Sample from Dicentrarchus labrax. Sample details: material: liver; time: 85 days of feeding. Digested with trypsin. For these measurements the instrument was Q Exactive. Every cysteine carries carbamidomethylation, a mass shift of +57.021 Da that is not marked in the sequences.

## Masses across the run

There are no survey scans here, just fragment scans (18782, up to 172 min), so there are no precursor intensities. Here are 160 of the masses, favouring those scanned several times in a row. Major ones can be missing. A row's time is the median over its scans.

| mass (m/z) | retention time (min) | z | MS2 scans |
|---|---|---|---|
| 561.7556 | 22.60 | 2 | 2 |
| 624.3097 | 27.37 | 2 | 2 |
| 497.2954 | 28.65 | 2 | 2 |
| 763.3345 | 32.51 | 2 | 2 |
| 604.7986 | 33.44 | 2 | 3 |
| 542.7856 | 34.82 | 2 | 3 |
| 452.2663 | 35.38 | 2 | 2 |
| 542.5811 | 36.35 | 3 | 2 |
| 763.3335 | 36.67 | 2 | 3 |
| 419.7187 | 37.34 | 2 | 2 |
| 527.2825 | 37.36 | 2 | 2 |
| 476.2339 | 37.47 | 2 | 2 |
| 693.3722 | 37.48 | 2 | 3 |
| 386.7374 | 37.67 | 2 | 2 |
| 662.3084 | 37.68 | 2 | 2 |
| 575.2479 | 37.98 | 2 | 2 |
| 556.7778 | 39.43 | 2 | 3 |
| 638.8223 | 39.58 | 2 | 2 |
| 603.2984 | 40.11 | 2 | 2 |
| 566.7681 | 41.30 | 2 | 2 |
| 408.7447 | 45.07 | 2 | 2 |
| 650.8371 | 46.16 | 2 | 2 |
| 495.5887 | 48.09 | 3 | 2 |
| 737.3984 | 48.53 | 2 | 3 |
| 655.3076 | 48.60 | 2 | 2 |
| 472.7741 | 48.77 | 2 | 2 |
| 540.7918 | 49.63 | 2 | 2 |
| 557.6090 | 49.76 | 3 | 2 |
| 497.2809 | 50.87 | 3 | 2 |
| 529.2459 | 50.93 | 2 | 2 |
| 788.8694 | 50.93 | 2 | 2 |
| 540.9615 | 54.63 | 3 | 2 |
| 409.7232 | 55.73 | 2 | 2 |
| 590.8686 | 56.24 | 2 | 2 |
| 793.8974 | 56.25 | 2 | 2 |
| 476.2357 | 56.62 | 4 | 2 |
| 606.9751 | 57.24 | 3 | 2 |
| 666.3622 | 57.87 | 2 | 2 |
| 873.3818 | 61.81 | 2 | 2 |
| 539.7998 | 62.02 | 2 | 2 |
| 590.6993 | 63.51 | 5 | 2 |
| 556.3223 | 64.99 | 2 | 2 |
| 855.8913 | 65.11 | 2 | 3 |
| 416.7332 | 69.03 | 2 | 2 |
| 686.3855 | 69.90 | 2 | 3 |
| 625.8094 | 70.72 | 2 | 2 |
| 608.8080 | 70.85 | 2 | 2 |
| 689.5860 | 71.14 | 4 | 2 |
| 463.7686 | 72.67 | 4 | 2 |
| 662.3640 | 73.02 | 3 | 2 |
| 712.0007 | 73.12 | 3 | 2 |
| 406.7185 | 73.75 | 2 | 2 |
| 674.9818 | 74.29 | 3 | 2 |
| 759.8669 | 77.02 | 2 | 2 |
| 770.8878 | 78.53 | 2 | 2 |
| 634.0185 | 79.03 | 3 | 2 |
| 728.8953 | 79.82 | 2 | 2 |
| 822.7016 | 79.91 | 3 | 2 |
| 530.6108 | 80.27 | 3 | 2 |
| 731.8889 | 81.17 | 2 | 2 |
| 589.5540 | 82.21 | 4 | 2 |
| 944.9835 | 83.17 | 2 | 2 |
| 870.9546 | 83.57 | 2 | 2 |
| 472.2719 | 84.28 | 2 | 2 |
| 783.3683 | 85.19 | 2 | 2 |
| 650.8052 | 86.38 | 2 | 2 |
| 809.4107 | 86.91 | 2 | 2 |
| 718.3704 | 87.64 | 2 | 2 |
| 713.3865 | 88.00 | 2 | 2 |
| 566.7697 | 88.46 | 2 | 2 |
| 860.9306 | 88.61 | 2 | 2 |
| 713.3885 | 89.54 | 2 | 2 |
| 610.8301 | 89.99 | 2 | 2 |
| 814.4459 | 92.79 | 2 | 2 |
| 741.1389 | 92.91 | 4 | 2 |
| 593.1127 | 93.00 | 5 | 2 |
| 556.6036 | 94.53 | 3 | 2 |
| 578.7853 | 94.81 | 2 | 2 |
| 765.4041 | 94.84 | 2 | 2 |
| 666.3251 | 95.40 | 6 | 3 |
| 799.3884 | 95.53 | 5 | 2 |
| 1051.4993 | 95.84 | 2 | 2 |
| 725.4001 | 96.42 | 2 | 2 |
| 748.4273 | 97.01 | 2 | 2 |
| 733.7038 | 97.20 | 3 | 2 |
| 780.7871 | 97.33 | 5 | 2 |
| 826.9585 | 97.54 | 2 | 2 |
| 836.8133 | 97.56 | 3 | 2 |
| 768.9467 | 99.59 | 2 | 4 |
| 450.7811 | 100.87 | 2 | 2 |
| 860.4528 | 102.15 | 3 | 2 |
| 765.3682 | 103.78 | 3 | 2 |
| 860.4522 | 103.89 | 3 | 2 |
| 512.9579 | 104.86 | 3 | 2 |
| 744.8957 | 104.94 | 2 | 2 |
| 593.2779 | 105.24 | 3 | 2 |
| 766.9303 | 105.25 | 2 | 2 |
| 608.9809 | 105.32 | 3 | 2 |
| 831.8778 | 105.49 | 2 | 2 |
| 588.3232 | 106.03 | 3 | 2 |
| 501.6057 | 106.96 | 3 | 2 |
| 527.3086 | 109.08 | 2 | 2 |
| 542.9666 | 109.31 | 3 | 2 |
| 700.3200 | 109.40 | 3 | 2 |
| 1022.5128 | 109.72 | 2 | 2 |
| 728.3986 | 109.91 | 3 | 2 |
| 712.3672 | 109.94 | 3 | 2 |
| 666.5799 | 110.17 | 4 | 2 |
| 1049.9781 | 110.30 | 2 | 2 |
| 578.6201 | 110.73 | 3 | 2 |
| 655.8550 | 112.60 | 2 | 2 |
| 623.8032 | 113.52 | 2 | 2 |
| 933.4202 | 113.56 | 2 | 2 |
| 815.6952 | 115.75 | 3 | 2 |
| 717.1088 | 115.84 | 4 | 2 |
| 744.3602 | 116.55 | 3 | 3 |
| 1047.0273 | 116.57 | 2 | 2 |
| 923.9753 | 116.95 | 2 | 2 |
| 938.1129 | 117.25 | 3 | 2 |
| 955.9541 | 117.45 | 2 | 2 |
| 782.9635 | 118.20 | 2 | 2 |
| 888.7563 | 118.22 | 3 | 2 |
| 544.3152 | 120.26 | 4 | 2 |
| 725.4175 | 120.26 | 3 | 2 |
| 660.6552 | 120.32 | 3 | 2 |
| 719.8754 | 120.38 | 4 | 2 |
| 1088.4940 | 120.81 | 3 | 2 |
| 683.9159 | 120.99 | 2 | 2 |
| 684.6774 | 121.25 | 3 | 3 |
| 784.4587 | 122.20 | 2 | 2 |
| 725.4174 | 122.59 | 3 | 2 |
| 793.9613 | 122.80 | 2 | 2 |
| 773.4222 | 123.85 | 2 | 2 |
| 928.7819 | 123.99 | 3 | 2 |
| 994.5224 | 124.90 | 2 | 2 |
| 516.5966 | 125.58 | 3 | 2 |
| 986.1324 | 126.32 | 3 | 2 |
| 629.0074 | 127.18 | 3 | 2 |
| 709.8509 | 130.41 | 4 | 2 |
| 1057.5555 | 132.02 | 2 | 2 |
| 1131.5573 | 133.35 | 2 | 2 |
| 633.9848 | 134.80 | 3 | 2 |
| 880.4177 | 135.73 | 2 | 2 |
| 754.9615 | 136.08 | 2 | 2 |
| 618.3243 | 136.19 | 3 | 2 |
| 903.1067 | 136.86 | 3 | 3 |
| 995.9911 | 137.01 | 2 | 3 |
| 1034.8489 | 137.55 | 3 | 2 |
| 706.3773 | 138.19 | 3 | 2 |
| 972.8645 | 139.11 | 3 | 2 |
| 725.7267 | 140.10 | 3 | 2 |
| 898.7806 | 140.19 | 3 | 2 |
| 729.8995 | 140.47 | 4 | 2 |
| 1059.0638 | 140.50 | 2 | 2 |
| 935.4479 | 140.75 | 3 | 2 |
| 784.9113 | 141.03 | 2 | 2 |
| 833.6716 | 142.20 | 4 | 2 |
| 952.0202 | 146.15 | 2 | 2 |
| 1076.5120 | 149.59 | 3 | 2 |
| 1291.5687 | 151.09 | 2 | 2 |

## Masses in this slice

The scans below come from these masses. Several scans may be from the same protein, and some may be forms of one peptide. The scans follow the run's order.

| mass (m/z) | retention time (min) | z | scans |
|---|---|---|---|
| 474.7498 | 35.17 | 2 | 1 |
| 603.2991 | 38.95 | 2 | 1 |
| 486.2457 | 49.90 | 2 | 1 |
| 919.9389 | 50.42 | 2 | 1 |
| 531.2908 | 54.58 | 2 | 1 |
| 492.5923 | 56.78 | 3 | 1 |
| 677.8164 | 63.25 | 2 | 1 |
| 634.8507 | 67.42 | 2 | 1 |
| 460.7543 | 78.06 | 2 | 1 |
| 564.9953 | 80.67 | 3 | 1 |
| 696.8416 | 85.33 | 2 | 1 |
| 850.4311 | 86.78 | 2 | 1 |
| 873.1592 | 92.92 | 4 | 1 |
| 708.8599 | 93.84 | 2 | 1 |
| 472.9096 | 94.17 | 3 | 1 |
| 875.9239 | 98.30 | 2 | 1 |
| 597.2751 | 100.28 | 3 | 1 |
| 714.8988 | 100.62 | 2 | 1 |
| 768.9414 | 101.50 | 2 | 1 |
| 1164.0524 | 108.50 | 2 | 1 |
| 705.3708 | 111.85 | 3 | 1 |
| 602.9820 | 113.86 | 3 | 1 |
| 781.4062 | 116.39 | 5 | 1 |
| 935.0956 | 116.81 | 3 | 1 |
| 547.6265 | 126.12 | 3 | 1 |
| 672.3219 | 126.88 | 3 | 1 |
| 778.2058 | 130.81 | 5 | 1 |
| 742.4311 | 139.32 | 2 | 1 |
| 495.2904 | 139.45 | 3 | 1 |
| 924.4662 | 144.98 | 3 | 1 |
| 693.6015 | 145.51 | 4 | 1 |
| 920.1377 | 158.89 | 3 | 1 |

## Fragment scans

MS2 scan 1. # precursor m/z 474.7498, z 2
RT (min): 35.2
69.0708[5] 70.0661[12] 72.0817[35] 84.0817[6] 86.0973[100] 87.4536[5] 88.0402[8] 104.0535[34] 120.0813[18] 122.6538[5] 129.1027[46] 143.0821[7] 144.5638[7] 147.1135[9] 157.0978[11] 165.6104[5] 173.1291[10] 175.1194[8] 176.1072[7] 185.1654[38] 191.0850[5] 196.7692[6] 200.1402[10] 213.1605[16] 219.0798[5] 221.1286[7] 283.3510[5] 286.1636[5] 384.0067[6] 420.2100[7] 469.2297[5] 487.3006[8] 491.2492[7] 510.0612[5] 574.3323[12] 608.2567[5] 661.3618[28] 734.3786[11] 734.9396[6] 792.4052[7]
Suggested sequence: GVMSSVNVR (very strong)
Protein: Ankyrin repeat and FYVE domain containing 1 (ankfy1, A0A8C4E7S8)
Assigned peaks:
72.08	immonium V
104.05	immonium M
129.10	a2+
157.10	b2+
175.12	y1+
487.30	y4+
574.33	y5+
661.36	y6+
792.41	y7+

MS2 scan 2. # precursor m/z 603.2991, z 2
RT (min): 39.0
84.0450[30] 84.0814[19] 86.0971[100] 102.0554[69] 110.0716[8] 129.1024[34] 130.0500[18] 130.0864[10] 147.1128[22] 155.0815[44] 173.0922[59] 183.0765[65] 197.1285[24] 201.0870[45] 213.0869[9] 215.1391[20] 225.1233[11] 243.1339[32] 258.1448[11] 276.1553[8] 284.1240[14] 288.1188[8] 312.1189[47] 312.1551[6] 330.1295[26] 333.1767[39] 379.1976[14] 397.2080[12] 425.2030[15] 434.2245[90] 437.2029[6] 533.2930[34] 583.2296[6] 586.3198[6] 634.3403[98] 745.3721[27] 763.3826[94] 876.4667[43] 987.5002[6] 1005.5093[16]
Suggested sequence: EAELETVTGEK (very strong)
Protein: Fatty acid-binding protein, liver (LOC127376399, A0A8P4KIZ9)
Assigned peaks:
84.05	immonium E-H2O
84.08	immonium K-NH3
86.10	immonium L/I
102.06	a1+
129.10	y1-H2O+
130.09	y1-NH3+
147.11	y1+
173.09	a2+
183.08	b2-H2O+
201.09	b2+
215.14	EL-CO internal
225.12	EL-H2O internal
243.13	EL internal
258.14	y2-H2O+
276.16	y2+
288.12	TGE internal
312.12	b3-H2O+
330.13	b3+
333.18	y3+
425.20	b4-H2O+
434.22	y4+
533.29	y5+
634.34	y6+
745.37	y7-H2O+
763.38	y7+
876.47	y8+
987.50	y9-H2O+
1005.51	y9+

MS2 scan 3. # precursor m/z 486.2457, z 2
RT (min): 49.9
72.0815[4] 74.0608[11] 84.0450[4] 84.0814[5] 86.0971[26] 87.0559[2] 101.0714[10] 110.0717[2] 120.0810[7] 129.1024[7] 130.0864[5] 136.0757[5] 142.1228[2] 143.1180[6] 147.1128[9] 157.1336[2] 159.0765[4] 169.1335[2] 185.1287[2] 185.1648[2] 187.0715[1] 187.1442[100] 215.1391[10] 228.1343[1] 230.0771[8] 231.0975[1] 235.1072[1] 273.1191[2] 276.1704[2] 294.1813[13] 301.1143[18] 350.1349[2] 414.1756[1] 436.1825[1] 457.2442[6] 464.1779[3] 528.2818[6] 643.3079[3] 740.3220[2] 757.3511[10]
Suggested sequence: TLNDAYFK (very strong)
Protein: Large ribosomal subunit protein eL6 (A0A8C4E4Z1)
Assigned peaks:
74.06	a1+
84.08	immonium K-NH3
86.10	immonium L/I
87.06	immonium N
120.08	immonium F
129.10	y1-H2O+
130.09	y1-NH3+
136.08	immonium Y
147.11	y1+
159.08	DA-CO internal
187.07	DA internal
187.14	a2+
215.14	b2+
228.13	LN internal
230.08	ND internal
235.11	AY internal
276.17	y2-H2O+
294.18	y2+
301.11	NDA internal
350.13	DAY internal
457.24	y3+
464.18	NDAY internal
528.28	y4+
643.31	y5+
740.32	y6-NH3+
757.35	y6+

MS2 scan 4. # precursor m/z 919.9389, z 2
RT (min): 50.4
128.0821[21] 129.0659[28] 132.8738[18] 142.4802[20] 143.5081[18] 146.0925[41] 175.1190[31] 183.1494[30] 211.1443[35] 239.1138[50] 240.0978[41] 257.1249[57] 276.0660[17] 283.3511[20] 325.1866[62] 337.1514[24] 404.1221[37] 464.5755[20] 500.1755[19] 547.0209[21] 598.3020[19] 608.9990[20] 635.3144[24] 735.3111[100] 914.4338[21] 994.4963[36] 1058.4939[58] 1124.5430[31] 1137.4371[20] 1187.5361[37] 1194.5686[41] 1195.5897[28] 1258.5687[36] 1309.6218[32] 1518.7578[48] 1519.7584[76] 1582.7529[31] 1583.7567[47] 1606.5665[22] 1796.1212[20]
Suggested sequence: QQPLNAEGSTNTM(ox)LYR (strong)
Protein: Multifunctional fusion protein (A0A8P4G655)
Assigned peaks:
175.12	y1+
239.11	b2-H2O+
240.10	b2-NH3+
257.12	b2+
325.19	PLN internal
337.15	b3-NH3+
598.30	y4+
635.31	b6-NH3+
914.43	y7+
994.50	y9-CH4SO+
1058.49	y9+
1187.54	y10+
1194.57	y11-CH4SO+
1258.57	y11+
1518.76	y14-CH4SO+
1519.76	y14-CH4SO+ iso1
1582.75	y14+
1583.76	y14+ iso1

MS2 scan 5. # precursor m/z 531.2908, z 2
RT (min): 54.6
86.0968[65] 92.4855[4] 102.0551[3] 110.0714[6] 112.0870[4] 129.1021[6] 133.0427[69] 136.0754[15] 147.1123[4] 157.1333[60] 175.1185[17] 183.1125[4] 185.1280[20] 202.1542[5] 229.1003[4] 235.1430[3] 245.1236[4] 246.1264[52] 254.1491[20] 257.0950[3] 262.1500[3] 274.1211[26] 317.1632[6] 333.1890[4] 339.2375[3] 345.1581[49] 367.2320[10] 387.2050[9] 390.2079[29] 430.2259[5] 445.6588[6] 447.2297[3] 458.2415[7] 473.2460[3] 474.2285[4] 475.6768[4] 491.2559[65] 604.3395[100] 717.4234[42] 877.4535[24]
Suggested sequence: ALCIITGASR (very strong)
Protein: Sepiapterin reductase (A0A8C4FCE9)
Assigned peaks:
86.10	immonium L/I
112.09	immonium R-NH3
133.04	immonium C(cam)
157.13	a2+
175.12	y1+
185.13	b2+
245.12	y2-NH3+
246.13	LC-CO internal
262.15	y2+
274.12	LC internal
317.16	a3+
333.19	y3+
345.16	b3+
387.21	LCI internal
390.21	y4+
430.23	y8-H2O++
458.24	b4+
473.25	y5-H2O+
474.23	y5-NH3+
491.26	y5+
604.34	y6+
717.42	y7+
877.45	y8+

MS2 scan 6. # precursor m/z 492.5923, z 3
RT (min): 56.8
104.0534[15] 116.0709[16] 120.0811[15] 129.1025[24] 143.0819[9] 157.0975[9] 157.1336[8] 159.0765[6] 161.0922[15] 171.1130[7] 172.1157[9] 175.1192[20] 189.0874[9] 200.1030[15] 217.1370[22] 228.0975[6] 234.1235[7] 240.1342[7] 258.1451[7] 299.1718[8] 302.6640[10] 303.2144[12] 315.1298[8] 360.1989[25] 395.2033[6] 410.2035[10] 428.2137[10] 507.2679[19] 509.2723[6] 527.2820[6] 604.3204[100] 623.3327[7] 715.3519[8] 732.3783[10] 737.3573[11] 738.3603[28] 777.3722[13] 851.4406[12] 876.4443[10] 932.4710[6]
Suggested sequence: STGSIVAQQPFGGAR (strong)
Protein: Multifunctional fusion protein (A0A8P4G655)
Assigned peaks:
120.08	immonium F
159.08	TG internal
161.09	a2+
171.11	VA internal
175.12	y1+
189.09	b2+
200.10	AQ internal
228.10	b3-H2O+
240.13	GSI-H2O internal
258.15	GSI internal
299.17	VAQ internal
302.66	y6++
315.13	b4-H2O+
360.20	y4+
428.21	b5-H2O+
507.27	y5+
527.28	b6-H2O+
604.32	y6+
715.35	y7-NH3+
732.38	y7+

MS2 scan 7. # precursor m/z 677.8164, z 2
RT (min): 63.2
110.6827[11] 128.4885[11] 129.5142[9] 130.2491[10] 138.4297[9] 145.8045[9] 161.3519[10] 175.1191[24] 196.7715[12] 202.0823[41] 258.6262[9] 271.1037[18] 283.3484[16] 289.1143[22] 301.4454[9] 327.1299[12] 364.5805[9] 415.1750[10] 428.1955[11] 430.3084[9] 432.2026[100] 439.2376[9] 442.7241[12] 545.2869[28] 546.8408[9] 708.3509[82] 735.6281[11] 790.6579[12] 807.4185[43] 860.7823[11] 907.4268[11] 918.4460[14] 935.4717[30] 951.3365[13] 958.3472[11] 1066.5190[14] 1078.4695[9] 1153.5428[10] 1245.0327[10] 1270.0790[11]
Suggested sequence: SNSMQVYIPCR (very strong)
Protein: 1,4-alpha-glucan branching enzyme (gbe1b, A0A8C4IFB1)
Assigned peaks:
175.12	y1+
202.08	b2+
271.10	b3-H2O+
289.11	b3+
415.18	y3-NH3+
432.20	y3+
545.29	y4+
708.35	y5+
807.42	y6+
918.45	y7-NH3+
935.47	y7+
1066.52	y8+
1153.54	y9+

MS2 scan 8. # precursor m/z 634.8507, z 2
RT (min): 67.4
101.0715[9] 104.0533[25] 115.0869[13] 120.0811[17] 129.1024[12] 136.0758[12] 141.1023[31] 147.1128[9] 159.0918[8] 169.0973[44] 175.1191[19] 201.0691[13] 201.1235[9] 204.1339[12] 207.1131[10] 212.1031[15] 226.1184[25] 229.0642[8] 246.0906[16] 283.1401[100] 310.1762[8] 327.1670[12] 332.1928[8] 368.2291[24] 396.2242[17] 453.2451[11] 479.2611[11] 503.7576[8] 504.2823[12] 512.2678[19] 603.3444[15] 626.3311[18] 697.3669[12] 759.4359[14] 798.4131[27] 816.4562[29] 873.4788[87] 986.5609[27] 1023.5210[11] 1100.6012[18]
Suggested sequence: unknown
A peptide near this m/z would explain some peaks: MNPQTAFFQGK, charge 2, m/z 634.81; its peaks: y1+ 147.11, y2+ 204.13, b2+ 246.09, y3+ 332.19, y4+ 479.26, y5+ 626.33, y6+ 697.37, y7+ 798.41, y9+ 1023.52

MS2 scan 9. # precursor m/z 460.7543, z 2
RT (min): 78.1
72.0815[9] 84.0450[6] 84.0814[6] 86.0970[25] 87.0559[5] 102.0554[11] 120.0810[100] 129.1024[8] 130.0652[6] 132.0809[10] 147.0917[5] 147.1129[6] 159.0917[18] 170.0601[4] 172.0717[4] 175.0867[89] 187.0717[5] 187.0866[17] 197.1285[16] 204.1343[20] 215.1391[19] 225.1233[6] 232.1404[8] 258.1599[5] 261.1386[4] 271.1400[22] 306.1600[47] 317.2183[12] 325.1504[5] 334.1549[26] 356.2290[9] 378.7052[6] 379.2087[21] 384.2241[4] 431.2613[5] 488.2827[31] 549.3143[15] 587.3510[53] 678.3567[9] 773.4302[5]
Suggested sequence: FWVGNLGK (very strong)
Protein: Acyl-coenzyme A oxidase (A0A8C4GXS4)
Assigned peaks:
72.08	immonium V
84.08	immonium K-NH3
86.10	immonium L/I
87.06	immonium N
120.08	immonium F
129.10	y1-H2O+
147.11	y1+
159.09	immonium W
172.07	GN internal
204.13	y2+
271.14	VGN internal
306.16	a2+
317.22	y3+
334.15	b2+
378.71	y7-NH3++
384.22	VGNL internal
431.26	y4+
488.28	y5+
587.35	y6+
773.43	y7+

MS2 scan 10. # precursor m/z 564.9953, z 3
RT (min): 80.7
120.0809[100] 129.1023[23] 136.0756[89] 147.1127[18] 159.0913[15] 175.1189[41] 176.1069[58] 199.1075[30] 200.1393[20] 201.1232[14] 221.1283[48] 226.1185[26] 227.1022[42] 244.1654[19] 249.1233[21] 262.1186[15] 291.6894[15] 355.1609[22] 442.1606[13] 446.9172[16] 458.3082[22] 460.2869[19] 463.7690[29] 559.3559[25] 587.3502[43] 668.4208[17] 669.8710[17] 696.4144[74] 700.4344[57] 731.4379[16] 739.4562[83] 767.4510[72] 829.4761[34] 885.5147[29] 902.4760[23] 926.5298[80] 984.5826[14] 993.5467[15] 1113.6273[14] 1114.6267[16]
Suggested sequence: RALIAGGGAPEIELAVR (very strong)
Protein: T-complex protein 1 subunit delta (cct4, A0A8C4GZ95)
Assigned peaks:
175.12	y1+
226.12	GAP internal
291.69	b6++
355.16	GAPE internal
458.31	y4+
463.77	y8++
587.35	y5+
668.42	a8+
696.41	b8+
700.43	y6+
739.46	a9+
767.45	b9+
829.48	y7+
926.53	y8+
993.55	b11+

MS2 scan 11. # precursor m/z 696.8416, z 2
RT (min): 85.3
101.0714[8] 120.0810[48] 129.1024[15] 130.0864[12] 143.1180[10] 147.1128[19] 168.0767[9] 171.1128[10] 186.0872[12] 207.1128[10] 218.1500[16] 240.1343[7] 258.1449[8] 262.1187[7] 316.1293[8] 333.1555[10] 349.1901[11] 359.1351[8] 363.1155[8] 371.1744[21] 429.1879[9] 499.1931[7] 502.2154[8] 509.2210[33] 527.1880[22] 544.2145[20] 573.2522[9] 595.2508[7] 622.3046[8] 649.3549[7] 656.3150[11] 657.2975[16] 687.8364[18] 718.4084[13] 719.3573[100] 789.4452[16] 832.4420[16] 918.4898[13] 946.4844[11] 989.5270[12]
Suggested sequence: QGFNNLPICMAK (very strong)
Protein: C-1-tetrahydrofolate synthase, cytoplasmic (A0A8C4EHT1)
Assigned peaks:
101.07	a1+
120.08	immonium F
129.10	y1-H2O+
130.09	y1-NH3+
147.11	y1+
168.08	b2-H2O+
186.09	b2+
218.15	y2+
262.12	FN internal
316.13	b3-NH3+
333.16	b3+
349.19	y3+
363.12	CMA internal
371.17	PIC internal
429.19	b4-H2O+
502.22	PICM internal
509.22	y4+
544.21	b5-NH3+
573.25	PICMA internal
622.30	y5+
656.32	b6-H2O+
657.30	b6-NH3+
687.84	prec-H2O++
719.36	y6+
832.44	y7+
946.48	y8+

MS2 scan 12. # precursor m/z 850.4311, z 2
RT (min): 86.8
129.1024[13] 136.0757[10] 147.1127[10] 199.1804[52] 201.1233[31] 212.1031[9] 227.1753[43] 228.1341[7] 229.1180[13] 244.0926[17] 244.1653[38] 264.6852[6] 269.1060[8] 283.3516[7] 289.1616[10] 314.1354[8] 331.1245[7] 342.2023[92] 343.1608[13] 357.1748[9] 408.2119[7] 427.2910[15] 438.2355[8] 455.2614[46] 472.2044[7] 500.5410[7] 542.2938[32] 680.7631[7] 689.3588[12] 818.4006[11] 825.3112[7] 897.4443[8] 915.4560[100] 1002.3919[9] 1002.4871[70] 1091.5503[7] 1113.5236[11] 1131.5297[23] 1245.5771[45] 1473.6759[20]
Suggested sequence: ILDINESPEFSPNPK (very strong)
Protein: Cadherin 2, type 1, N-cadherin (neuronal) (LOC127350795, A0A8C4F3W2)
Assigned peaks:
129.10	y1-H2O+
147.11	y1+
199.18	a2+
201.12	LD-CO internal
212.10	PN internal
227.18	b2+
228.13	IN internal
229.12	LD internal
244.09	NE internal
244.17	y2+
314.14	ESP internal
331.12	NES internal
342.20	b3+
343.16	DIN internal
357.17	INE internal
438.24	y4-NH3+
455.26	y4+
472.20	DINE internal
542.29	y5+
689.36	y6+
818.40	y7+
897.44	y8-H2O+
915.46	y8+
1002.49	y9+
1113.52	y10-H2O+
1131.53	y10+
1473.68	y13+

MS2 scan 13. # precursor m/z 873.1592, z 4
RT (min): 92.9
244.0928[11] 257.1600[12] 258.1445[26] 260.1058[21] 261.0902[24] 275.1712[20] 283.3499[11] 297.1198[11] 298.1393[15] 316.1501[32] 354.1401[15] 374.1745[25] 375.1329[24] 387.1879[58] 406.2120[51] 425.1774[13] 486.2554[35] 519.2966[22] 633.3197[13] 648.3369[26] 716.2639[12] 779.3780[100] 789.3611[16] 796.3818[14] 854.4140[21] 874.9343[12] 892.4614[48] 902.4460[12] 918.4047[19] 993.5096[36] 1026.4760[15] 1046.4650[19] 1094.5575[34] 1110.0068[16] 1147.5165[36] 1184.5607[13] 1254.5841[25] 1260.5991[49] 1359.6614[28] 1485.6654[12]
Suggested sequence: ENAGAAEKPITIHSTPEGCSNACTTIMEIMQK (strong)
Protein: Insulin-like growth factor 2 mRNA binding protein 3 (igf2bp3, A0A8C4EHL6)
Assigned peaks:
244.09	b2+
257.16	y2-H2O+
258.14	y2-NH3+
261.09	ME internal
275.17	y2+
297.12	b3-H2O+
354.14	b4-H2O+
374.17	IME internal
406.21	y3+
425.18	b5-H2O+
519.30	y4+
648.34	y5+
779.38	y6+
892.46	y7+
902.45	b18++
993.51	y8+
1094.56	y9+
1110.01	b22-NH3++
1254.58	y10+
Looks chimeric with: CVDWSMAVYTQGAEK, charge 2, m/z 872.89; its peaks: b2+ 260.11, b3+ 375.13, y6+ 633.32, y7+ 796.38, y11+ 1184.56, y13+ 1485.67

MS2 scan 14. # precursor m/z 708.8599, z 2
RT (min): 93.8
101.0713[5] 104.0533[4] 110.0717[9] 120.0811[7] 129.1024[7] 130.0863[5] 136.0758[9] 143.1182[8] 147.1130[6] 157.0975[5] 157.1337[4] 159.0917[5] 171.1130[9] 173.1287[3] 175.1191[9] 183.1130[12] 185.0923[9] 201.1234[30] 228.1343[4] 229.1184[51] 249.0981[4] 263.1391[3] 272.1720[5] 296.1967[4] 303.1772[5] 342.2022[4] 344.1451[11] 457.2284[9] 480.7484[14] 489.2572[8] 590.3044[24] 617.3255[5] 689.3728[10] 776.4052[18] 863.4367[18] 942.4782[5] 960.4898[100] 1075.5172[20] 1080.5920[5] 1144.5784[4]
Suggested sequence: LDIDPSSVTWQR (very strong)
Protein: C-1-tetrahydrofolate synthase, cytoplasmic (A0A8C4EHT1)
Assigned peaks:
101.07	immonium Q
157.10	PS-CO internal
159.09	immonium W
175.12	y1+
185.09	PS internal
201.12	a2+
229.12	b2+
303.18	y2+
342.20	b3+
344.15	DID internal
457.23	b4+
480.75	y8++
489.26	y3+
590.30	y4+
689.37	y5+
776.41	y6+
863.44	y7+
942.48	y8-H2O+
960.49	y8+
1075.52	y9+

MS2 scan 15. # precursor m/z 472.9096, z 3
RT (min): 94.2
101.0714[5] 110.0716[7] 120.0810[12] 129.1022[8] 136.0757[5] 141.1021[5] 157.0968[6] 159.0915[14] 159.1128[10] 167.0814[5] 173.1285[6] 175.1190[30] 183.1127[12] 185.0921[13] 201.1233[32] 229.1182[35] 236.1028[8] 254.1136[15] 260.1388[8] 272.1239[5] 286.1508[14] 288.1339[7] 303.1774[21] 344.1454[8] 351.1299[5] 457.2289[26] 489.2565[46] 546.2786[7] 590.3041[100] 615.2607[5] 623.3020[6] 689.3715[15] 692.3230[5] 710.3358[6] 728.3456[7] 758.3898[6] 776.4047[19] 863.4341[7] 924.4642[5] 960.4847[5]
The same neutral mass as scan 14, in a different charge state and at about the same time. Shared peaks include that scan's y1+, y2+, y3+, y4+, y5+, y6+, y7+ and y8+.
Suggested sequence: LDIDPSSVTWQR (very strong)
Protein: C-1-tetrahydrofolate synthase, cytoplasmic (A0A8C4EHT1)
Assigned peaks:
101.07	immonium Q
157.10	PS-CO internal
159.09	immonium W
167.08	PS-H2O internal
175.12	y1+
185.09	PS internal
201.12	a2+
229.12	b2+
254.11	PSS-H2O internal
260.14	TW-CO internal
272.12	PSS internal
286.15	y2-NH3+
288.13	TW internal
303.18	y2+
344.15	DID internal
457.23	b4+
489.26	y3+
590.30	y4+
623.30	b6-H2O+
689.37	y5+
710.34	b7-H2O+
728.35	b7+
758.39	y6-H2O+
776.40	y6+
863.43	y7+
960.48	y8+

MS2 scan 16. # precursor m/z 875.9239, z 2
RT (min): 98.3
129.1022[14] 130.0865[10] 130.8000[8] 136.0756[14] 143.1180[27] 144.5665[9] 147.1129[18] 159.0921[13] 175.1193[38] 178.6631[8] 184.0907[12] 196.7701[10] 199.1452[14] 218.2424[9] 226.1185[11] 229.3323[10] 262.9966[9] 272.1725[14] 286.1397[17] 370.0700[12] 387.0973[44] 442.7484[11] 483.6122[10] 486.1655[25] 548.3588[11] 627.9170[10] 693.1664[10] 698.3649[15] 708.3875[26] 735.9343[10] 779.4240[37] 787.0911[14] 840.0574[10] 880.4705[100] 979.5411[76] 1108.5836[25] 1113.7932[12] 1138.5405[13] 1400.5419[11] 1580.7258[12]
Suggested sequence: AVDENNEVTACFLIR (very strong)
Protein: Ankyrin repeat and FYVE domain containing 1 (ankfy1, A0A8C4E7S8)
Assigned peaks:
143.12	a2+
175.12	y1+
286.14	b3+
548.36	y4+
708.39	y5+
779.42	y6+
880.47	y7+
979.54	y8+
1108.58	y9+
1580.73	y13+

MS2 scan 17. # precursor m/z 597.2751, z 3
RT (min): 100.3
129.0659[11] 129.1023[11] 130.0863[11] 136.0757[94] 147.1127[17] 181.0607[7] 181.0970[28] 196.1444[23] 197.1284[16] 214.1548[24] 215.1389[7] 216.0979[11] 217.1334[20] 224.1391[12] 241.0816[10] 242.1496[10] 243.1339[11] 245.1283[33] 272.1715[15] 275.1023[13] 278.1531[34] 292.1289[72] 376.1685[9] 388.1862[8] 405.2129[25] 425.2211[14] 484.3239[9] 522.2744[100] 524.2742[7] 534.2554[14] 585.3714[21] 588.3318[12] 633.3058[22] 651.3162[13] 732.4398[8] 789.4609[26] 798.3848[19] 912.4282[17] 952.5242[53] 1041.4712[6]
Suggested sequence: YQLESQENFEPFMK (very strong)
Protein: Fatty acid-binding protein, liver (LOC127376399, A0A8P4KIZ9)
Assigned peaks:
129.10	y1-H2O+
130.09	y1-NH3+
136.08	immonium Y
147.11	y1+
214.15	QL-CO internal
215.14	LE-CO internal
216.10	SQ internal
217.13	PF-CO internal
242.15	QL internal
243.13	LE internal
245.13	PF internal
275.10	b2-NH3+
278.15	y2+
292.13	b2+
376.17	PFM internal
388.19	b3-NH3+
405.21	b3+
425.22	y3+
522.27	y4+
534.26	b4+
633.31	y5-H2O+
651.32	y5+
798.38	y6+
912.43	y7+
1041.47	y8+

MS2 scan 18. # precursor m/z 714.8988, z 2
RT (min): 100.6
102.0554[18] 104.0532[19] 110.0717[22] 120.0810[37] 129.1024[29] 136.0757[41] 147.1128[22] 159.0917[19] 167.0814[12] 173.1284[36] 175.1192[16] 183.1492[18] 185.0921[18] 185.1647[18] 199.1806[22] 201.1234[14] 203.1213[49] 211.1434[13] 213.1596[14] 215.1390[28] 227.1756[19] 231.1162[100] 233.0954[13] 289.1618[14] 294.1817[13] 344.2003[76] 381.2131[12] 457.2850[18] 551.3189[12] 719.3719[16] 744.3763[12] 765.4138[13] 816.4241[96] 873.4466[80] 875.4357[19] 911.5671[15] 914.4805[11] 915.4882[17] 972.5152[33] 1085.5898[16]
Suggested sequence: MVIIVGPPEAQFK (very strong)
Protein: Insulin-like growth factor 2 mRNA binding protein 3 (igf2bp3, A0A8C4EHL6)
Assigned peaks:
102.06	immonium E
104.05	immonium M
120.08	immonium F
129.10	y1-H2O+
147.11	y1+
185.16	VI-CO internal
199.18	II-CO internal
203.12	a2+
213.16	VI internal
227.18	II internal
231.12	b2+
294.18	y2+
344.20	b3+
457.29	b4+
719.37	y6+
816.42	y7+
873.45	y8+
972.52	y9+
1085.59	y10+

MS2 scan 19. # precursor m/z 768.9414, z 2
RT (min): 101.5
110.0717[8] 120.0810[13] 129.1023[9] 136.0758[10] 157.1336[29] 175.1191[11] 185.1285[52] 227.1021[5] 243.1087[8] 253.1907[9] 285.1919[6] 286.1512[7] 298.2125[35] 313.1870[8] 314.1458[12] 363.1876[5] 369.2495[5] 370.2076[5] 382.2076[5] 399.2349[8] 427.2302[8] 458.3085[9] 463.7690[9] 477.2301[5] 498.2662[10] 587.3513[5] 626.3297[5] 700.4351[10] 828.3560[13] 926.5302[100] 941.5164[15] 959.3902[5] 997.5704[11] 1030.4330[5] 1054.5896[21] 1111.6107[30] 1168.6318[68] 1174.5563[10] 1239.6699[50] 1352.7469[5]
Against scan 10, the neutral mass is about 156.10 Da lighter. Recurring here: that scan's y1+, y4+, y5+, y6+, y8+ and y8++.
Suggested sequence: ALIAGGGAPEIELAVR (very strong)
Protein: T-complex protein 1 subunit delta (cct4, A0A8C4GZ95)
Assigned peaks:
157.13	a2+
175.12	y1+
185.13	b2+
227.10	PE internal
243.11	AGGG internal
298.21	b3+
369.25	b4+
458.31	y4+
463.77	y8++
587.35	y5+
700.44	y6+
926.53	y8+
997.57	y9+
1054.59	y10+
1111.61	y11+
1168.63	y12+
1239.67	y13+
1352.75	y14+

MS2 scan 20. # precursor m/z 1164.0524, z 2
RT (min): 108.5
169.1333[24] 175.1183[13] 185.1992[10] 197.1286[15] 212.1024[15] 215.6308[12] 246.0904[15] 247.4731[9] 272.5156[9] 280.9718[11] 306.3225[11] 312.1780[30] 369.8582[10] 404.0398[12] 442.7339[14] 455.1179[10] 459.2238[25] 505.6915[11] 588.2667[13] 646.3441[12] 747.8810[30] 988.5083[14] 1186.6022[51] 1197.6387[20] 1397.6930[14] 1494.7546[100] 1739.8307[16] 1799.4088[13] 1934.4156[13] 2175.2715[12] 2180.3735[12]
Suggested sequence: MNPVFDEPPNPTNVEETLQR (strong)
Protein: Tropomodulin 2 (tmod2, A0A8C4IL84)
Assigned peaks:
169.13	PV-CO internal
175.12	y1+
197.13	PV internal
212.10	NP internal
246.09	b2+
459.22	PVFD internal
588.27	PVFDE internal
646.34	y5+
747.88	y13++
988.51	y8+
1186.60	y10+
1397.69	y12+
1494.75	y13+

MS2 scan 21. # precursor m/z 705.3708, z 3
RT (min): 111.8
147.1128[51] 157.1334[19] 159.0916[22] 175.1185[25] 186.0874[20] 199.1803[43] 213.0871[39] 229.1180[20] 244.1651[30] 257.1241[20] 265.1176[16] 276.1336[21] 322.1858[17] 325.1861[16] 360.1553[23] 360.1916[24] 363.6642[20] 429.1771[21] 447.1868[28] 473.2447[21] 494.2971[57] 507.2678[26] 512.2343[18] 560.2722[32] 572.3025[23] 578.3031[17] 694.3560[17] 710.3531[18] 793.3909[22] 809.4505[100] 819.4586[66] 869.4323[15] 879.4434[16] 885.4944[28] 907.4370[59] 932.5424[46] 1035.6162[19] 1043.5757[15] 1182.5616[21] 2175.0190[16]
Suggested sequence: ANALHATNNFQIIPDFSLK (very strong)
Protein: Ankyrin repeat and FYVE domain containing 1 (ankfy1, A0A8C4E7S8)
Assigned peaks:
147.11	y1+
186.09	b2+
257.12	b3+
322.19	ALH internal
360.16	PDF internal
447.19	PDFS internal
494.30	y4+
507.27	b5+
560.27	PDFSL internal
578.30	b6+
793.39	b8+
819.46	y7+
879.44	a9+
907.44	b9+
932.54	y8+
1043.58	y9-NH3+
1182.56	b11+

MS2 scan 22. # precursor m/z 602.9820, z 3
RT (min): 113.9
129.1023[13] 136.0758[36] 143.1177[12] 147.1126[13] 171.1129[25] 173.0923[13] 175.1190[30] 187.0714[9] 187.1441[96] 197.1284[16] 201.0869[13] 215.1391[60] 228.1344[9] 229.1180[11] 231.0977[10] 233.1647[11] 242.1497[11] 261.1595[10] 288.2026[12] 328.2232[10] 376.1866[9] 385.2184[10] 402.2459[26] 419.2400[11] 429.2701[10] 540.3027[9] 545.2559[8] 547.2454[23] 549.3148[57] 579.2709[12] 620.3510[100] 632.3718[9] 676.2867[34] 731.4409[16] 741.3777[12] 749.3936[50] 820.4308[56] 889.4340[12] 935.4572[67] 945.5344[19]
Suggested sequence: TLLTESNIDAEAFNLR (very strong)
Protein: Ankyrin repeat and FYVE domain containing 1 (ankfy1, A0A8C4E7S8)
Assigned peaks:
173.09	AE-CO internal
175.12	y1+
187.07	DA internal
187.14	a2+
197.13	b2-H2O+
201.09	AE internal
215.14	b2+
228.13	NI internal
229.12	ID internal
231.10	TE internal
288.20	y2+
328.22	b3+
385.22	y3-NH3+
402.25	y3+
429.27	b4+
540.30	b5-H2O+
549.31	y4+
620.35	y5+
741.38	b7-H2O+
749.39	y6+
820.43	y7+
935.46	y8+

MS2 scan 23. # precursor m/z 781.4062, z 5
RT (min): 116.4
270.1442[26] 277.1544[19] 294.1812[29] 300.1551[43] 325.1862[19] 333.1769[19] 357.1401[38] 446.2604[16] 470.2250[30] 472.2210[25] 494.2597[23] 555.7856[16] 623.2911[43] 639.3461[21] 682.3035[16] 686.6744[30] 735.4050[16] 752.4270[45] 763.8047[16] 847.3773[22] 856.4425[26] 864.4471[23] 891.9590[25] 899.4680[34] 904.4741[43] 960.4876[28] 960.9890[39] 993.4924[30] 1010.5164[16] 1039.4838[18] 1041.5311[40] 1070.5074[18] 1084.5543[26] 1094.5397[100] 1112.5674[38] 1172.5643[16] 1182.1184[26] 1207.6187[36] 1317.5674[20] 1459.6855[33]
Suggested sequence: DAIKPNLM(ox)QTLEGNPVFVHAGPFANIAHGNSSILADK (strong)
Protein: C-1-tetrahydrofolate synthase, cytoplasmic (A0A8C4EHT1)
Assigned peaks:
300.16	b3+
325.19	PNL internal
333.18	y3+
446.26	y4+
472.22	PNLM(ox) internal
555.79	b10-H2O++
639.35	b6+
735.41	b7-NH3+
752.43	b7+
856.44	y17++
891.96	y18++
899.47	b8+
904.47	y9+
960.49	y19++
960.99	y19++ iso1
1041.53	y10+
1112.57	y11+

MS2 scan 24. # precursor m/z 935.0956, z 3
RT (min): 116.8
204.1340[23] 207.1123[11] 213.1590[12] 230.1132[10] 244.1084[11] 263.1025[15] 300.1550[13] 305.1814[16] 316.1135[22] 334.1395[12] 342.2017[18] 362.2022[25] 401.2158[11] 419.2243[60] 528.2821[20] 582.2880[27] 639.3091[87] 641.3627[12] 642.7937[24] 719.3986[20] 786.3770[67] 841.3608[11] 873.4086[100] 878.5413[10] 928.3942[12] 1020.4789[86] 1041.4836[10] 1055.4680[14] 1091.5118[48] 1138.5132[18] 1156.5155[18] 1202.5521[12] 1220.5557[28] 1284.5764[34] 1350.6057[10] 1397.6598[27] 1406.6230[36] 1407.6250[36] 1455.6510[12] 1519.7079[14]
Suggested sequence: IGWSLNHCSTQLGEEAFSFGYGGTGK (very strong)
Protein: Heterogeneous nuclear ribonucleoprotein U-like 1 (hnrnpul1, A0A8P4KHD6)
Assigned peaks:
204.13	y2+
230.11	TQ internal
244.11	GW internal
300.16	LGE internal
305.18	y3+
316.11	GEE internal
362.20	y4+
401.22	y5-H2O+
419.22	y5+
582.29	y6+
639.31	y7+
642.79	b11++
786.38	y8+
873.41	y9+
1020.48	y10+
1055.47	b9+
1091.51	y11+
1138.51	b10-H2O+
1156.52	b10+
1202.55	y12-H2O+
1220.56	y12+
1284.58	b11+
1397.66	b12+
1406.62	y14+
1407.63	y14+ iso1
1519.71	y15+

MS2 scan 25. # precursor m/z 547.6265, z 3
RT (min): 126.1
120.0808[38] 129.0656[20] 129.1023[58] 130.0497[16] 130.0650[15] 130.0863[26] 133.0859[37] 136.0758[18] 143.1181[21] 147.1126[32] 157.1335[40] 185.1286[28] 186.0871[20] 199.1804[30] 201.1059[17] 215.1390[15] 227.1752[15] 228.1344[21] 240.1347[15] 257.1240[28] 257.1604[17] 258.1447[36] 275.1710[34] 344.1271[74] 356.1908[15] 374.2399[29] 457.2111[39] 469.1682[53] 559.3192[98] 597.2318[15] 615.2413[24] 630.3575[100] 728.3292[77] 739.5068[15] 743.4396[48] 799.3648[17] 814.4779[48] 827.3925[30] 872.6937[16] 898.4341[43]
Suggested sequence: VGDPMDLVALAGQVQK (very strong)
Protein: Chromosome 1 open reading frame 50 (cunh1orf50, E6ZGA2)
Assigned peaks:
129.07	AG internal
129.10	a2+
130.09	y1-NH3+
147.11	y1+
157.13	AL-CO internal
185.13	AL internal
186.09	GQ internal
228.13	QV internal
257.12	AGQ internal
257.16	y2-H2O+
258.14	y2-NH3+
275.17	y2+
344.13	DPM internal
356.19	QVQ internal
374.24	y3+
457.21	PMDL internal
559.32	y5+
597.23	b6-H2O+
615.24	b6+
630.36	y6+
728.33	b7+
743.44	y7+
814.48	y8+
827.39	b8+
898.43	b9+

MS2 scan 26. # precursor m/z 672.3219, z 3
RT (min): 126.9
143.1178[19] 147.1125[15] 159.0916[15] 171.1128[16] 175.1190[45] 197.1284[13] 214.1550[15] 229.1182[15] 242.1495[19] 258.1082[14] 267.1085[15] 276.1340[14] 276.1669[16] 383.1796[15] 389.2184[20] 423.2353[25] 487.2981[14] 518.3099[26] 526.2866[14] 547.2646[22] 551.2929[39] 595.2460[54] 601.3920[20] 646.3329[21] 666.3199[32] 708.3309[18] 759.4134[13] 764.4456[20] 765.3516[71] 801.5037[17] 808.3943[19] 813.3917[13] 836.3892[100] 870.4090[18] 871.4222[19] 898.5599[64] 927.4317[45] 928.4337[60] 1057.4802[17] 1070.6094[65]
Suggested sequence: QLFQLEEAEGGFDQFTR (very strong)
Protein: 1,4-alpha-glucan branching enzyme (gbe1b, A0A8C4IFB1)
Assigned peaks:
175.12	y1+
214.16	a2+
242.15	b2+
258.11	AEG internal
276.17	y2+
389.22	b3+
423.24	y3+
551.29	y4+
666.32	y5+
813.39	y6+
870.41	y7+
871.42	b7-NH3+
927.43	y8+

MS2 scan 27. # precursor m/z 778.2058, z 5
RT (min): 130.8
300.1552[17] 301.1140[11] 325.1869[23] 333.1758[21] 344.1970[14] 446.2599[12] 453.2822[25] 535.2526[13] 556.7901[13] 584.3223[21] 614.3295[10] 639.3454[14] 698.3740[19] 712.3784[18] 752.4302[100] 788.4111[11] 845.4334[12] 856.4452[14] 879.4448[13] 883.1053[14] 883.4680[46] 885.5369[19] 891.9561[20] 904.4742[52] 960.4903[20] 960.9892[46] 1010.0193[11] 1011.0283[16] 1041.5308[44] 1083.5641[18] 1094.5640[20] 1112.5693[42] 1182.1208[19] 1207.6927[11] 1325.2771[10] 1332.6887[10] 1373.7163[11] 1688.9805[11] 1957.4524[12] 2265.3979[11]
Compared with scan 23, this peptide measures about 16.00 Da lighter. The peaks in common include scan 23's b7+, y3+, y4+, y9+, y10+, y17++, y18++ and y19++. Moved by the same mass: that scan's b8+ to 883.47.
Suggested sequence: DAIKPNLMQTLEGNPVFVHAGPFANIAHGNSSILADK (strong)
Protein: C-1-tetrahydrofolate synthase, cytoplasmic (A0A8C4EHT1)
Assigned peaks:
300.16	b3+
301.11	EGN internal
325.19	PNL internal
333.18	y3+
344.20	PVF internal
446.26	y4+
453.28	IKPN internal
556.79	b10++
614.33	PFANIA internal
639.35	b6+
752.43	b7+
856.45	y17++
883.47	b8+
891.96	y18++
904.47	y9+
960.49	y19++
960.99	y19++ iso1
1010.02	y20++
1041.53	y10+
1083.56	y21++
1094.56	b10-H2O+
1112.57	b10+

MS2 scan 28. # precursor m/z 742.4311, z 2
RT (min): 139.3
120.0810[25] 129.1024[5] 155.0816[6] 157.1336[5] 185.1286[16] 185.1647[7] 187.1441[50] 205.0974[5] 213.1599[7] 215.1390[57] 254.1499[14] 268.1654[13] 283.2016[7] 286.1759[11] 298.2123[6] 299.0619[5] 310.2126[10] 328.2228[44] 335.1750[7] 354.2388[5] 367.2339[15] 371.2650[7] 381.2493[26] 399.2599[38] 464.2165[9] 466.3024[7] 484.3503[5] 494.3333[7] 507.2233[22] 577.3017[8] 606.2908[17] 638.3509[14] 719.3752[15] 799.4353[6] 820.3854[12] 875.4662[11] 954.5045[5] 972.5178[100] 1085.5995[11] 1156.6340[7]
Suggested sequence: TLLALPGVLVGDMGK (very strong)
Protein: Acyl-coenzyme A oxidase (A0A8C4GXS4)
Assigned peaks:
129.10	y1-H2O+
155.08	PG internal
157.13	LA-CO internal
185.13	LA internal
185.16	VL-CO internal
187.14	a2+
213.16	VL internal
215.14	b2+
254.15	PGV internal
268.17	LPG internal
298.21	LLA internal
310.21	b3-H2O+
328.22	b3+
335.18	y3+
367.23	LPGV internal
371.27	a4+
381.25	b4-H2O+
399.26	b4+
466.30	PGVLV internal
494.33	b5-H2O+
507.22	y5+
606.29	y6+
719.38	y7+
875.47	y9+
954.50	y10-H2O+
972.52	y10+
1085.60	y11+
1156.63	y12+

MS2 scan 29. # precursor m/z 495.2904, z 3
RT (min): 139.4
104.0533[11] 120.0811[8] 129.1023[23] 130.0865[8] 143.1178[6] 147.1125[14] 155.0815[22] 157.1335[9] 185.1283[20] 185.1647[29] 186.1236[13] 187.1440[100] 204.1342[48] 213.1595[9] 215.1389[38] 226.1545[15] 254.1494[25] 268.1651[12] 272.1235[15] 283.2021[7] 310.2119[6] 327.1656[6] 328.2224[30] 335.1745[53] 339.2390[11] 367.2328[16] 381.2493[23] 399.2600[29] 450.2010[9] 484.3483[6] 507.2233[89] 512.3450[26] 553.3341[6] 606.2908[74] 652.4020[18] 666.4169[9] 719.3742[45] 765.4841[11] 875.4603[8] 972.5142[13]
Same neutral mass as scan 28, at another charge and at about the same time. The peaks in common include scan 28's b3+, b4+, y3+, y5+, y6+, y7+, y9+ and y10+.
Suggested sequence: TLLALPGVLVGDMGK (very strong)
Protein: Acyl-coenzyme A oxidase (A0A8C4GXS4)
Assigned peaks:
104.05	immonium M
129.10	y1-H2O+
130.09	y1-NH3+
147.11	y1+
155.08	PG internal
157.13	LA-CO internal
185.13	LA internal
185.16	VL-CO internal
186.12	y2-H2O+
187.14	a2+
204.13	y2+
213.16	VL internal
215.14	b2+
254.15	PGV internal
268.17	LPG internal
272.12	VGD internal
310.21	b3-H2O+
328.22	b3+
335.17	y3+
367.23	LPGV internal
381.25	b4-H2O+
399.26	b4+
450.20	y4+
484.35	a5+
507.22	y5+
512.35	b5+
606.29	y6+
666.42	b7+
719.37	y7+
765.48	b8+
875.46	y9+
972.51	y10+

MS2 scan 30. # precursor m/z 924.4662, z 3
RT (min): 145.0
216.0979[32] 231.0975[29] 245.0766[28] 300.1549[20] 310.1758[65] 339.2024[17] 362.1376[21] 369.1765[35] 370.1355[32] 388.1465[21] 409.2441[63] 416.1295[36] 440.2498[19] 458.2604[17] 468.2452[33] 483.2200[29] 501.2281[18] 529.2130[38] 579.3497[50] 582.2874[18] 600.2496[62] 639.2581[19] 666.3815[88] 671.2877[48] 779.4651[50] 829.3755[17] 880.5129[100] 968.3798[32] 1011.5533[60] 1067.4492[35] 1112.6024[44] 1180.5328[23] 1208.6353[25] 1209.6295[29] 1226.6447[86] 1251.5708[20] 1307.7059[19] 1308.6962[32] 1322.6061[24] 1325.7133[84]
Suggested sequence: GIESVTEMVDGNTIVNTMTLSGIVYK (strong)
Protein: Fatty acid-binding protein, liver (LOC127376399, A0A8P4KIZ9)
Assigned peaks:
216.10	NT internal
231.10	TE internal
300.15	b3+
310.18	y2+
362.14	TEM internal
369.18	b4-H2O+
388.15	DGNT internal
409.24	y3+
468.25	b5-H2O+
579.35	y5+
666.38	y6+
779.47	y7+
829.38	b8-H2O+
880.51	y8+
1011.55	y9+
1112.60	y10+
1208.64	y11-H2O+
1209.63	y11-H2O+ iso1
1226.64	y11+
1307.71	y12-H2O+
1308.70	y12-NH3+
1325.71	y12+

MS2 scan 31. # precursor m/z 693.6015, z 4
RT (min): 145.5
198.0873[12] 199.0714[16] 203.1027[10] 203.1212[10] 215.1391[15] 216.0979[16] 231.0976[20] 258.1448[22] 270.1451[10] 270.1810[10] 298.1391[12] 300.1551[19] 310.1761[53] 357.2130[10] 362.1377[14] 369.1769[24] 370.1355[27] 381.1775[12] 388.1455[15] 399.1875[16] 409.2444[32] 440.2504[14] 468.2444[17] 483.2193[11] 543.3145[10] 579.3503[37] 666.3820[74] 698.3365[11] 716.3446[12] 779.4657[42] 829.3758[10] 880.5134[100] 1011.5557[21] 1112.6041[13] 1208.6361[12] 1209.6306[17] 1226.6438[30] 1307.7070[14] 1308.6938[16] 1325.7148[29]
Same neutral mass as scan 30, in a different charge state. Shared peaks include scan 30's y5+, y6+, y7+, y8+, y9+, y10+, y11+ and y12+.
Suggested sequence: GIESVTEMVDGNTIVNTMTLSGIVYK (strong)
Protein: Fatty acid-binding protein, liver (LOC127376399, A0A8P4KIZ9)
Assigned peaks:
198.09	NT-H2O internal
203.10	TE-CO internal
215.14	TI internal
216.10	NT internal
231.10	TE internal
258.14	LSG internal
270.18	GIV internal
300.16	b3+
310.18	y2+
357.21	SGIV internal
362.14	TEM internal
369.18	b4-H2O+
388.15	DGNT internal
409.24	y3+
468.24	b5-H2O+
579.35	y5+
666.38	y6+
698.34	b7-H2O+
716.34	b7+
779.47	y7+
829.38	b8-H2O+
880.51	y8+
1011.56	y9+
1112.60	y10+
1208.64	y11-H2O+
1209.63	y11-H2O+ iso1
1226.64	y11+
1307.71	y12-H2O+
1308.69	y12-NH3+
1325.71	y12+

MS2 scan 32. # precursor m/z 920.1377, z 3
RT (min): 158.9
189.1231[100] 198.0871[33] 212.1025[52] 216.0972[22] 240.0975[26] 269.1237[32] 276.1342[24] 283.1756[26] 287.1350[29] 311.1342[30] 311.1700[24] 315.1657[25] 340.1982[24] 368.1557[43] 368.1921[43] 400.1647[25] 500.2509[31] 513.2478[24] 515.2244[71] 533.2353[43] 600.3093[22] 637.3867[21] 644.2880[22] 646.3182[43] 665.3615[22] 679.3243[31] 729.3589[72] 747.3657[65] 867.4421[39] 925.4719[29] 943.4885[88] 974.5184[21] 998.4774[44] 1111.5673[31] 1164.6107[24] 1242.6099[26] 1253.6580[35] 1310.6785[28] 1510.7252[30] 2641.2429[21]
Suggested sequence: EQAGFITPVPGGVGPMTVAMLMANTVLG (strong)
Protein: C-1-tetrahydrofolate synthase, cytoplasmic (A0A8C4EHT1)
Assigned peaks:
189.12	y2+
198.09	NT-H2O internal
212.10	PGG internal
216.10	NT internal
240.10	b2-H2O+
269.12	ANT-H2O internal
276.13	AGF internal
287.14	ANT internal
311.13	b3-H2O+
311.17	VPGG internal
315.17	NTV internal
368.16	b4-H2O+
368.19	PGGVG internal
500.25	PMTVA internal
515.22	b5-H2O+
533.24	b5+
646.32	b6+
729.36	b7-H2O+
747.37	b7+
925.47	b9-H2O+
943.49	b9+
1253.66	b13+
1310.68	b14+

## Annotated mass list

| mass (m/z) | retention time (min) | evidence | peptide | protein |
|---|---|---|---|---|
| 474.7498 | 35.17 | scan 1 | GVMSSVNVR | ankfy1 |
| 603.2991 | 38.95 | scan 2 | EAELETVTGEK | Fatty acid-binding protein, liver (A0A8P4KIZ9) |
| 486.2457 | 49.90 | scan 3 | TLNDAYFK | Large ribosomal subunit protein eL6 (A0A8C4E4Z1) |
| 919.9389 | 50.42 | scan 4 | QQPLNAEGSTNTM(ox)LYR | Multifunctional fusion protein (A0A8P4G655) |
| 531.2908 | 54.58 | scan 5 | ALCIITGASR | Sepiapterin reductase (A0A8C4FCE9) |
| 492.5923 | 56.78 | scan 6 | STGSIVAQQPFGGAR | Multifunctional fusion protein (A0A8P4G655) |
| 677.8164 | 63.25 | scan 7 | SNSMQVYIPCR | gbe1b |
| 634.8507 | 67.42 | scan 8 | unknown | - |
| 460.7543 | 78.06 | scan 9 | FWVGNLGK | Acyl-coenzyme A oxidase (A0A8C4GXS4) |
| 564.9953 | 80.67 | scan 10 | RALIAGGGAPEIELAVR | cct4 |
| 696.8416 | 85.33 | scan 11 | QGFNNLPICMAK | C-1-tetrahydrofolate synthase, cytoplasmic (A0A8C4EHT1) |
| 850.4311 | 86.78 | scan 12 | ILDINESPEFSPNPK | Cadherin 2, type 1, N-cadherin (neuronal) (A0A8C4F3W2) |
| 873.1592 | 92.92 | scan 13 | ENAGAAEKPITIHSTPEGCSNACTTIMEIMQK | igf2bp3 |
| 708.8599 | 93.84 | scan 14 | LDIDPSSVTWQR | C-1-tetrahydrofolate synthase, cytoplasmic (A0A8C4EHT1) |
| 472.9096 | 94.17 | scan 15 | LDIDPSSVTWQR | C-1-tetrahydrofolate synthase, cytoplasmic (A0A8C4EHT1) |
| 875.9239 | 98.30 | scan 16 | AVDENNEVTACFLIR | ankfy1 |
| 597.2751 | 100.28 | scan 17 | YQLESQENFEPFMK | Fatty acid-binding protein, liver (A0A8P4KIZ9) |
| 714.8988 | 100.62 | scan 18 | MVIIVGPPEAQFK | igf2bp3 |
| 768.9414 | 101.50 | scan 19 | ALIAGGGAPEIELAVR | cct4 |
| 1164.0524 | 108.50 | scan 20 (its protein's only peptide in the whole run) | MNPVFDEPPNPTNVEETLQR | tmod2 (rests on one peptide) |
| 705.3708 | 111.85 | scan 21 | ANALHATNNFQIIPDFSLK | ankfy1 |
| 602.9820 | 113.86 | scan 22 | TLLTESNIDAEAFNLR | ankfy1 |
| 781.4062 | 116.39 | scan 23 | DAIKPNLM(ox)QTLEGNPVFVHAGPFANIAHGNSSILADK | C-1-tetrahydrofolate synthase, cytoplasmic (A0A8C4EHT1) |
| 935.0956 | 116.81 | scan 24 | IGWSLNHCSTQLGEEAFSFGYGGTGK | hnrnpul1 |
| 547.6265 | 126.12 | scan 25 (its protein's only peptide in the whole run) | VGDPMDLVALAGQVQK | cunh1orf50 (rests on one peptide) |
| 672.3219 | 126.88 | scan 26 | QLFQLEEAEGGFDQFTR | gbe1b |
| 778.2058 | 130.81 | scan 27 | DAIKPNLMQTLEGNPVFVHAGPFANIAHGNSSILADK | C-1-tetrahydrofolate synthase, cytoplasmic (A0A8C4EHT1) |
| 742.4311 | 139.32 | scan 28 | TLLALPGVLVGDMGK | Acyl-coenzyme A oxidase (A0A8C4GXS4) |
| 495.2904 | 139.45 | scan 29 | TLLALPGVLVGDMGK | Acyl-coenzyme A oxidase (A0A8C4GXS4) |
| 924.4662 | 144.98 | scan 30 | GIESVTEMVDGNTIVNTMTLSGIVYK | Fatty acid-binding protein, liver (A0A8P4KIZ9) |
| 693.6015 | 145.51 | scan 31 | GIESVTEMVDGNTIVNTMTLSGIVYK | Fatty acid-binding protein, liver (A0A8P4KIZ9) |
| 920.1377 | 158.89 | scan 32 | EQAGFITPVPGGVGPMTVAMLMANTVLG | C-1-tetrahydrofolate synthase, cytoplasmic (A0A8C4EHT1) |

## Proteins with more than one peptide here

- Scans 1, 16, 21 and 22: 4 peptides of Ankyrin repeat and FYVE domain containing 1 (ankfy1, A0A8C4E7S8). These scans cover residues 160-168, 562-580, 727-741 and 985-1000 of its 1164 residues.
- Scans 2, 17, 30 and 31: 3 peptides of Fatty acid-binding protein, liver (LOC127376399, A0A8P4KIZ9). These scans cover residues 7-20, 68-78 and 96-121 of its 127 residues.
- Scans 4 and 6: 2 peptides of Multifunctional fusion protein (A0A8P4G655). These scans cover residues 294-309 and 621-635 of its 674 residues.
- Scans 7 and 26: 2 peptides of 1,4-alpha-glucan branching enzyme (gbe1b, A0A8C4IFB1). These scans cover residues 40-56 and 665-675 of its 689 residues.
- Scans 9, 28 and 29: 2 peptides of Acyl-coenzyme A oxidase (A0A8C4GXS4). These scans cover residues 255-262 and 295-309 of its 731 residues.
- Scans 10 and 19: 2 peptides of T-complex protein 1 subunit delta (cct4, A0A8C4GZ95). These scans cover residues 418-434 of its 538 residues.
- Scans 11, 14, 15, 23, 27 and 32: 4 peptides of C-1-tetrahydrofolate synthase, cytoplasmic (A0A8C4EHT1). These scans cover residues 300-327, 558-569, 654-690 and 886-897 of its 966 residues.
- Scans 13 and 18: 2 peptides of Insulin-like growth factor 2 mRNA binding protein 3 (igf2bp3, A0A8C4EHL6). These scans cover residues 234-265 and 479-491 of its 606 residues.